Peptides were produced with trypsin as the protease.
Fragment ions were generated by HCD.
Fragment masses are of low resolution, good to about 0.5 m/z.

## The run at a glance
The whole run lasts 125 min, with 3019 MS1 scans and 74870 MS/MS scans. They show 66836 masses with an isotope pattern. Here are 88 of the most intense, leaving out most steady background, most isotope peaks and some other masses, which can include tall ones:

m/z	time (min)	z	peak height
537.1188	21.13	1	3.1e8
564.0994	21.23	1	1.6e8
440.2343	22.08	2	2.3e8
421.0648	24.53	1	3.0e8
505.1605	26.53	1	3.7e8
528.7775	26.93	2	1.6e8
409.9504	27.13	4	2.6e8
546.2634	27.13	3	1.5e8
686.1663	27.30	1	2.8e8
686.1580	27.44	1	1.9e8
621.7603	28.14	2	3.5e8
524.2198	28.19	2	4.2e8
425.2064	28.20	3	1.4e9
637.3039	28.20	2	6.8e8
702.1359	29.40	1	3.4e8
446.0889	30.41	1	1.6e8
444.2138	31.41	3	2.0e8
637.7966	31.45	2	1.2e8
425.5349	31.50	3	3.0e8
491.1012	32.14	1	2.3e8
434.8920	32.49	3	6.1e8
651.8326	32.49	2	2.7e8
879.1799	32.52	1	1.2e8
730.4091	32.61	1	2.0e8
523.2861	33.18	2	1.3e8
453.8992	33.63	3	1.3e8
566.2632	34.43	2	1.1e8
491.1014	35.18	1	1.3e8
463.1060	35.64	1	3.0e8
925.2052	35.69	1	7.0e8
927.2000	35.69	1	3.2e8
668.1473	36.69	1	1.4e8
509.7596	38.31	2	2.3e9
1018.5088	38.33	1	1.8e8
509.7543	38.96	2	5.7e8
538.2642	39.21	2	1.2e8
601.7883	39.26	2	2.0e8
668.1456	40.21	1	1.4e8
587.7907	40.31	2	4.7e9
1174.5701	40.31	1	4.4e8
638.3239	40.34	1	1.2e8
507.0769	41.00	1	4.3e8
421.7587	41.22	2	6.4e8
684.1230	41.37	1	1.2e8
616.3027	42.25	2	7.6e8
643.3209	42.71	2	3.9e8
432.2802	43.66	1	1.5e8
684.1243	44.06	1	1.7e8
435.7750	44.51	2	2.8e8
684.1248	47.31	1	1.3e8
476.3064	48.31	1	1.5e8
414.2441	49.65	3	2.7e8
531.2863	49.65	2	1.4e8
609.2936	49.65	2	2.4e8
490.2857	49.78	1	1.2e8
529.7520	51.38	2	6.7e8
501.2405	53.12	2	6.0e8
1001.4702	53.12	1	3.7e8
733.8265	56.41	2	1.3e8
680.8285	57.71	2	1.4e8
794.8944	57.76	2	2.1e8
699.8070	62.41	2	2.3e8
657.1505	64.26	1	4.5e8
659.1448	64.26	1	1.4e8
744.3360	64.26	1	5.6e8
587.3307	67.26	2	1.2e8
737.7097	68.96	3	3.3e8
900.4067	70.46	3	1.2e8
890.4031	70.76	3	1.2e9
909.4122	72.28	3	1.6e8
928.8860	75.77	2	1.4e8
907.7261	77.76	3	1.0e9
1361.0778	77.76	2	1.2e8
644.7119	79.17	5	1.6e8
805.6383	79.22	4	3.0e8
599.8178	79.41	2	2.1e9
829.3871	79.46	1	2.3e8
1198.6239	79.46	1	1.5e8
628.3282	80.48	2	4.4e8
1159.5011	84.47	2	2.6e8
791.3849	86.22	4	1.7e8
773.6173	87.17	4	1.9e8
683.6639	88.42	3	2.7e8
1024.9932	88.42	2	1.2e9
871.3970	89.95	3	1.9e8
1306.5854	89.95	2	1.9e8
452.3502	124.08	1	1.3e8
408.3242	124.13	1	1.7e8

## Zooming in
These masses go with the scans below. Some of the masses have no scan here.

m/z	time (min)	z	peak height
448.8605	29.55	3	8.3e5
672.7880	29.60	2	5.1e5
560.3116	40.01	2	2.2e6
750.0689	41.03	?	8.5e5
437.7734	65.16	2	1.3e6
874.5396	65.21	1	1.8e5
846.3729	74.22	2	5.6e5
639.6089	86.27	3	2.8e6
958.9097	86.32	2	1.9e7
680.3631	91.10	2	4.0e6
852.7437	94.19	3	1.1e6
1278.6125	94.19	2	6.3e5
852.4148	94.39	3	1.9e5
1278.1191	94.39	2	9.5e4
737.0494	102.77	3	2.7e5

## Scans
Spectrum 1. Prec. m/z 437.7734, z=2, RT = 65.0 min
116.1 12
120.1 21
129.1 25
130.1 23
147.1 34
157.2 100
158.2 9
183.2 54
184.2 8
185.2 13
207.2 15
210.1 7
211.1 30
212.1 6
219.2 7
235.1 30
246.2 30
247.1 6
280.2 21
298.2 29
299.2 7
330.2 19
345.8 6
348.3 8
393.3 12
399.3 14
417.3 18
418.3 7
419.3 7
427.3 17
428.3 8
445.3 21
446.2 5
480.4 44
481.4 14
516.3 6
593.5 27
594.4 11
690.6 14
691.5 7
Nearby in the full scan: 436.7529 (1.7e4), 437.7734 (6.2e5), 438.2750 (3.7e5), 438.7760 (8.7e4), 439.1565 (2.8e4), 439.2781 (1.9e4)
Fragment annotation:
147.1 → y1 +K
246.2 → y2 +V
393.3 → y3 +F
480.4 → y4 +S
593.5 → y5 +L
690.6 → y6 +P
345.8 → y6^2
185.2 → b2 +AI
129.1 → y1-18
157.2 → a2
120.1 → Imm-F
481.4 → y4 M+1
594.4 → y5 M+1
691.5 → y6 M+1
Possible identities:
  AIPLSFVK, 99%

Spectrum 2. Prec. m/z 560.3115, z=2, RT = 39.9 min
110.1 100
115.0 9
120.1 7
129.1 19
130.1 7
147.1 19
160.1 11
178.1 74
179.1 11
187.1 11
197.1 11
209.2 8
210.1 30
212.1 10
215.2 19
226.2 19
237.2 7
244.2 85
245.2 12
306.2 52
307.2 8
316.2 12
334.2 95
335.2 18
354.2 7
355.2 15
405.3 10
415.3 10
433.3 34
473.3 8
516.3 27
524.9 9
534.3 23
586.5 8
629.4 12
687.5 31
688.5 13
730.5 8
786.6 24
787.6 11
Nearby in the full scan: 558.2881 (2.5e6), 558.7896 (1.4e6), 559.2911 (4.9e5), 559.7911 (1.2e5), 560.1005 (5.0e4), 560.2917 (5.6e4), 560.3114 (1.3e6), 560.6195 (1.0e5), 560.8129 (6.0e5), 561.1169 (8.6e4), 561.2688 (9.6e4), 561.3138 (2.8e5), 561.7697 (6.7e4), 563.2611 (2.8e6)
Fragment annotation:
147.1 → y1 +K
244.2 → y2 +P
473.3 → y4 +TQ
586.5 → y5 +L
687.5 → y6 +T
786.6 → y7 +V
197.1 → b2 +VN[-17.0265]
334.2 → b3 +H
433.3 → b4 +V
534.3 → b5 +T
129.1 → y1-18
226.2 → y2-18
354.2 → y3-18
355.2 → y3-17
316.2 → b3-18
415.3 → b4-18
516.3 → b5-18
629.4 → b6-18
730.5 → b7-18
306.2 → a3
405.3 → a4
110.1 → Imm-H
688.5 → y6 M+1
787.6 → y7 M+1
Possible identities:
  VN[-17.0265]HVTLTQPK, 75%
  other, 25%

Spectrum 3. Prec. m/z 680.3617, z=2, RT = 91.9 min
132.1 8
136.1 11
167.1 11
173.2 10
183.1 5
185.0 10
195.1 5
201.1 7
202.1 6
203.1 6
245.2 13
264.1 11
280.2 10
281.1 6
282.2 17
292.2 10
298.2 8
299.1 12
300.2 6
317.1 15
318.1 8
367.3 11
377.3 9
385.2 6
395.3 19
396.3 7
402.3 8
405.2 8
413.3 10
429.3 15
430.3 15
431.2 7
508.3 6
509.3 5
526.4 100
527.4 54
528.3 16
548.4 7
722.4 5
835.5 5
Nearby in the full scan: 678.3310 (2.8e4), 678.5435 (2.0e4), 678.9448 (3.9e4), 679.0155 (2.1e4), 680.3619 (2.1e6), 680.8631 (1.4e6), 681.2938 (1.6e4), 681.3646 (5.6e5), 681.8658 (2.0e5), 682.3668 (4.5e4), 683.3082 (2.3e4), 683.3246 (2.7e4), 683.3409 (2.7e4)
Fragment annotation:
132.1 → y1 +L
245.2 → y2 +L
429.3 → y4 +PS
526.4 → y5 +P
203.1 → b2 +DS
317.1 → b3 +N
508.3 → y5-18
185.0 → b2-18
299.1 → b3-18
413.3 → b4-17
402.3 → a4
136.1 → Imm-Y
Possible identities:
  DSNLYQLPPSLL, 99%

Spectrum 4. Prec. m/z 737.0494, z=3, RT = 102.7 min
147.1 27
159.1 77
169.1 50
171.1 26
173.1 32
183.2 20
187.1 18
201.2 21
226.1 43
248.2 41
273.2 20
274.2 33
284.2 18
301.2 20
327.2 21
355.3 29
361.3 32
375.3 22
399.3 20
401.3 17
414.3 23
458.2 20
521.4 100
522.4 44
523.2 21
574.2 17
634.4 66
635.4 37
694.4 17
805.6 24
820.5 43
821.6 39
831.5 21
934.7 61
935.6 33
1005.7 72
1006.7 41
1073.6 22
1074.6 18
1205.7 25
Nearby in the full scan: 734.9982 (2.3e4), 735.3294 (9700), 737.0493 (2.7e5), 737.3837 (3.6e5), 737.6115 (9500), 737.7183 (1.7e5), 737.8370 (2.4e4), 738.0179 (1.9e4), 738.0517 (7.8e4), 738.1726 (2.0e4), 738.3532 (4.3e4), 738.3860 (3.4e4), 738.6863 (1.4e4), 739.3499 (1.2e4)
Fragment annotation: none made
Possible identities: no peptide assigned

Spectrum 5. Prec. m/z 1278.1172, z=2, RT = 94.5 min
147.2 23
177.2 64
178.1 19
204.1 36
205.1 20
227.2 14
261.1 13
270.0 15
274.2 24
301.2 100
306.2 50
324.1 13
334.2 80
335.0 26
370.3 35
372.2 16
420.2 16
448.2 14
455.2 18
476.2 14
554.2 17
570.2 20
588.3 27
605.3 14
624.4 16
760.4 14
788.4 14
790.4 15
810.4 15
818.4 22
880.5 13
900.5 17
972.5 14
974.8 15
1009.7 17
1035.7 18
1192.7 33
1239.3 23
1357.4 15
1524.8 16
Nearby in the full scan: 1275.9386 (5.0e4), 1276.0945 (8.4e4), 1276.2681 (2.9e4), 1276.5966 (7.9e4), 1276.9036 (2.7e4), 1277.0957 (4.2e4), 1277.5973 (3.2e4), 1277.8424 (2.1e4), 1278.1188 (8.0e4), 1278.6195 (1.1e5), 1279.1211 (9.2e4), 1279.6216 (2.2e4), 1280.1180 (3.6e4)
Fragment annotation:
147.2 → y1 +K
204.1 → y2 +G
301.2 → y3 +P
372.2 → y4 +A
588.3 → y6 +ES
972.5 → y10
1192.7 → y12 +GY
334.2 → b3 +GFE
570.2 → y6-18
177.2 → a2
306.2 → a3
788.4 → a8
Possible identities:
  GFEIPTNGLSEFAGYGDLVESAPGK, 90%

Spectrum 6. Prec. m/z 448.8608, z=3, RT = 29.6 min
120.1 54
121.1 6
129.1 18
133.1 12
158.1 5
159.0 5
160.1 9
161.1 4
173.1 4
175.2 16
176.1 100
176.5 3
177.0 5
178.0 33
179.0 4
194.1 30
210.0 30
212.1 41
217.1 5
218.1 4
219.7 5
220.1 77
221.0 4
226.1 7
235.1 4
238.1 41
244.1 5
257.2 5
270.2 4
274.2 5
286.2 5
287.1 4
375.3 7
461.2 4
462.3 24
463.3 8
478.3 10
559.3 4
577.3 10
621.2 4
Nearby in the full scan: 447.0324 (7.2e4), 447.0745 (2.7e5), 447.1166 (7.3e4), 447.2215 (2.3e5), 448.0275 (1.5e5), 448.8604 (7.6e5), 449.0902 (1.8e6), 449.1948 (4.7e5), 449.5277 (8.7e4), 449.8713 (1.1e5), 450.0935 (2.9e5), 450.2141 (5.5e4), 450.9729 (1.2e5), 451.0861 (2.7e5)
Fragment annotation:
175.2 → y1 +R
274.2 → y2 +V
375.3 → y3 +T
462.3 → y4 +S
577.3 → y5 +D
244.1 → b2 +DK
461.2 → b4 +GC[+57.0215]
621.2 → b5 +C[+57.0215]
158.1 → y1-17
257.2 → y2-17
559.3 → y5-18
120.1 → Imm-F
463.3 → y4 M+1
Possible identities:
  DKGC[+57.0215]C[+57.0215]FDSTVR, 99%

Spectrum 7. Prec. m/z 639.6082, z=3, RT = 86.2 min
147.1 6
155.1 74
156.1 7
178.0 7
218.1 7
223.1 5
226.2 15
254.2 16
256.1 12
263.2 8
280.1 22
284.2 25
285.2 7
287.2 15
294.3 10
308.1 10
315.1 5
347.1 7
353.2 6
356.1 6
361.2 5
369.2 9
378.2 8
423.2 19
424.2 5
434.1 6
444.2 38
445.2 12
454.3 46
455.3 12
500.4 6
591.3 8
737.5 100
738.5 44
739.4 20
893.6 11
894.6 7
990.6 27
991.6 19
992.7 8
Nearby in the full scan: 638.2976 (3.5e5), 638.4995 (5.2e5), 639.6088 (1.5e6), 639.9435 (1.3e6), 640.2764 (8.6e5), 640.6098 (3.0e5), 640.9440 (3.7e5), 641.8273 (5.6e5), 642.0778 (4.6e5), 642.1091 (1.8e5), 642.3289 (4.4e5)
Fragment annotation:
147.1 → y1 +K
294.3 → y2 +F
454.3 → y3 +C[+57.0215]
737.5 → y5 +PW
369.2 → y5^2
893.6 → y7 +GV
990.6 → y8 +P
218.1 → b2 +GC[+57.0215]
378.2 → b3 +C[+57.0215]
263.2 → b4^2 +F
455.3 → y3 M+1
738.5 → y5 M+1
894.6 → y7 M+1
991.6 → y8 M+1
Possible identities:
  GC[+57.0215]C[+57.0215]FDSSIPGVPWC[+57.0215]FK, 99%

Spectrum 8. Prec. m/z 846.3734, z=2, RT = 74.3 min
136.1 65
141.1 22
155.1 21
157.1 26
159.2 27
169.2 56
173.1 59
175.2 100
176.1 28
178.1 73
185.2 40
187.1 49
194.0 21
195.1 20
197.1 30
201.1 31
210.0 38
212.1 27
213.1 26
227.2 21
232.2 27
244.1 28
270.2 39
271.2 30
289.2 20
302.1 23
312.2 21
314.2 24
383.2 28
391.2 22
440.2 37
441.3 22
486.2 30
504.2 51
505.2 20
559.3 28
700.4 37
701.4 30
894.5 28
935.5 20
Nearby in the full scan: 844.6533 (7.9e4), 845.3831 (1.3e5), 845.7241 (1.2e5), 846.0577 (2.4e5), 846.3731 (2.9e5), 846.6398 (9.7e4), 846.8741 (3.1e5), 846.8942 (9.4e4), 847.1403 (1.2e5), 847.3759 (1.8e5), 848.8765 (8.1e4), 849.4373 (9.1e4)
Fragment annotation:
175.2 → y2 +GV
232.2 → y3 +G
289.2 → y4 +G
935.5 → y10
187.1 → b2 +AD
302.1 → b3 +D
504.2 → b5 +SD
700.4 → b7 +PV
157.1 → y2-18
169.2 → b2-18
486.2 → b5-18
159.2 → a2
505.2 → b5 M+1
Possible identities:
  ADDSDPVGGEFLAEGGGV, 90%

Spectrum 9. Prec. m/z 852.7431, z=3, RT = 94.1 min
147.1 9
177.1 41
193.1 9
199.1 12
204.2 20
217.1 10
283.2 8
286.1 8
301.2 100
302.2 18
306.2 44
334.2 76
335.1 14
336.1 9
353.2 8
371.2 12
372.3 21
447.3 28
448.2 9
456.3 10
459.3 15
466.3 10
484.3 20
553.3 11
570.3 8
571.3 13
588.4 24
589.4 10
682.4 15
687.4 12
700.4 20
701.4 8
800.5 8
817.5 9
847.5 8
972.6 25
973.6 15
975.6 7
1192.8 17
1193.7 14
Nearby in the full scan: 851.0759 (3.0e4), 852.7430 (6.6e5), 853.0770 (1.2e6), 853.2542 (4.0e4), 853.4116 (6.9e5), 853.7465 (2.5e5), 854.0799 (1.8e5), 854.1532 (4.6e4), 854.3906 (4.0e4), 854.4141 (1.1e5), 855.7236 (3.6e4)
Relative to scan 5, this peptide measures about 0.99 Da heavier. Shared peaks include scan 5's b3, y1, y2, y3, y4, y6, y10 and y12.
Fragment annotation:
147.1 → y1 +K
204.2 → y2 +G
301.2 → y3 +P
372.3 → y4 +A
459.3 → y5 +S
588.4 → y6 +E
687.4 → y7 +V
800.5 → y8 +L
972.6 → y10 +GD
1192.8 → y12 +GY
334.2 → b3 +GFE
447.3 → b4 +I
817.5 → b8
283.2 → y3-18
570.3 → y6-18
571.3 → y6-17
177.1 → a2
306.2 → a3
448.2 → b4 M+1
589.4 → y6 M+1
973.6 → y10 M+1
1193.7 → y12 M+1
Possible identities:
  GFEIPTN[+0.9840]GLSEFAGYGDLVESAPGK, 85%
  other, 15%

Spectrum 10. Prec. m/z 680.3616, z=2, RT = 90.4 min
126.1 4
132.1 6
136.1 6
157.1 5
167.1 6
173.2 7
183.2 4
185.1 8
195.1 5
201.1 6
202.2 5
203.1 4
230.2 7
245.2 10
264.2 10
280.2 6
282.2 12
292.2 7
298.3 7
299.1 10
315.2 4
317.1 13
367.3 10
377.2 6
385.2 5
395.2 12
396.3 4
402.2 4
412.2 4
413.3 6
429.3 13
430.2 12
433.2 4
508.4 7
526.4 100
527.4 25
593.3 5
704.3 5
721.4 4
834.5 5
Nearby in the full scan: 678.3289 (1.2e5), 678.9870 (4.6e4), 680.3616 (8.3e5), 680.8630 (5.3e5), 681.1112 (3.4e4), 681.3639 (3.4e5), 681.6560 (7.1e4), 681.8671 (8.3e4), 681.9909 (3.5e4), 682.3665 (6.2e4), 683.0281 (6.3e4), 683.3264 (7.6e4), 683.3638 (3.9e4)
Same precursor as scan 3. Shared peaks include that scan's b2, b3, y1, y2, y4 and y5.
Fragment annotation:
132.1 → y1 +L
245.2 → y2 +L
429.3 → y4 +PS
526.4 → y5 +P
203.1 → b2 +DS
317.1 → b3 +N
430.2 → b4 +L
593.3 → b5 +Y
721.4 → b6 +Q
834.5 → b7 +L
315.2 → y3-17
508.4 → y5-18
185.1 → b2-18
299.1 → b3-18
412.2 → b4-18
413.3 → b4-17
704.3 → b6-17
402.2 → a4
136.1 → Imm-Y
527.4 → y5 M+1
Possible identities:
  DSNLYQLPPSLL, 99%

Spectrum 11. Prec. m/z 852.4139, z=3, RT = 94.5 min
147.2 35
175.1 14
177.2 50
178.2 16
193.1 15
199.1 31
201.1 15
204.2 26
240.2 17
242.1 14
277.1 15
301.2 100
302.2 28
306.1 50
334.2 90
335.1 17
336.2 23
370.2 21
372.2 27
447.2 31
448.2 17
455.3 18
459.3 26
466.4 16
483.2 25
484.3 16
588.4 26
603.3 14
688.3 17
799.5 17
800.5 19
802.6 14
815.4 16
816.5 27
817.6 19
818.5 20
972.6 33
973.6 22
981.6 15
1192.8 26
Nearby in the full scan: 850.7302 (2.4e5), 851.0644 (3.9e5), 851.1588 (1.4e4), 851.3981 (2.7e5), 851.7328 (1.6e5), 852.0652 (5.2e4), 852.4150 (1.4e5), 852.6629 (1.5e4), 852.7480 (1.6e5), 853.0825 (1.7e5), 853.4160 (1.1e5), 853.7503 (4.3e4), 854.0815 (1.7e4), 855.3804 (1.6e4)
Same neutral mass as scan 5, in a different charge state and at about the same time. Shared peaks include scan 5's b3, y1, y2, y3, y4, y6 and y10.
Fragment annotation:
147.2 → y1 +K
204.2 → y2 +G
301.2 → y3 +P
372.2 → y4 +A
459.3 → y5 +S
588.4 → y6 +E
800.5 → y8 +LV
972.6 → y10 +GD
334.2 → b3 +GFE
447.2 → b4 +I
816.5 → b8
799.5 → b8-17
177.2 → a2
306.1 → a3
973.6 → y10 M+1
Possible identities:
  GFEIPTNGLSEFAGYGDLVESAPGK, 99%

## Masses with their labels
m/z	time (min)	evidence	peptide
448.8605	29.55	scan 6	DKGC[+57.0215]C[+57.0215]FDSTVR
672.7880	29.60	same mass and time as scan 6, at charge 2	DKGC[+57.0215]C[+57.0215]FDSTVR
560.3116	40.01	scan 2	VN[-17.0265]HVTLTQPK (uncertain)
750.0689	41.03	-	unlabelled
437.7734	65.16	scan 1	AIPLSFVK
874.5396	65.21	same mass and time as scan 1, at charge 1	AIPLSFVK
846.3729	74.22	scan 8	ADDSDPVGGEFLAEGGGV
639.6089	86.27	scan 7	GC[+57.0215]C[+57.0215]FDSSIPGVPWC[+57.0215]FK
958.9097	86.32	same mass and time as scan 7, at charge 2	GC[+57.0215]C[+57.0215]FDSSIPGVPWC[+57.0215]FK
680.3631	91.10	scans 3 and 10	DSNLYQLPPSLL
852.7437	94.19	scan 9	GFEIPTN[+0.9840]GLSEFAGYGDLVESAPGK
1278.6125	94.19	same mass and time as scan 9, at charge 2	GFEIPTN[+0.9840]GLSEFAGYGDLVESAPGK
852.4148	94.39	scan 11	GFEIPTNGLSEFAGYGDLVESAPGK
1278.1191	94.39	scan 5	GFEIPTNGLSEFAGYGDLVESAPGK
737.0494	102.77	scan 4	unlabelled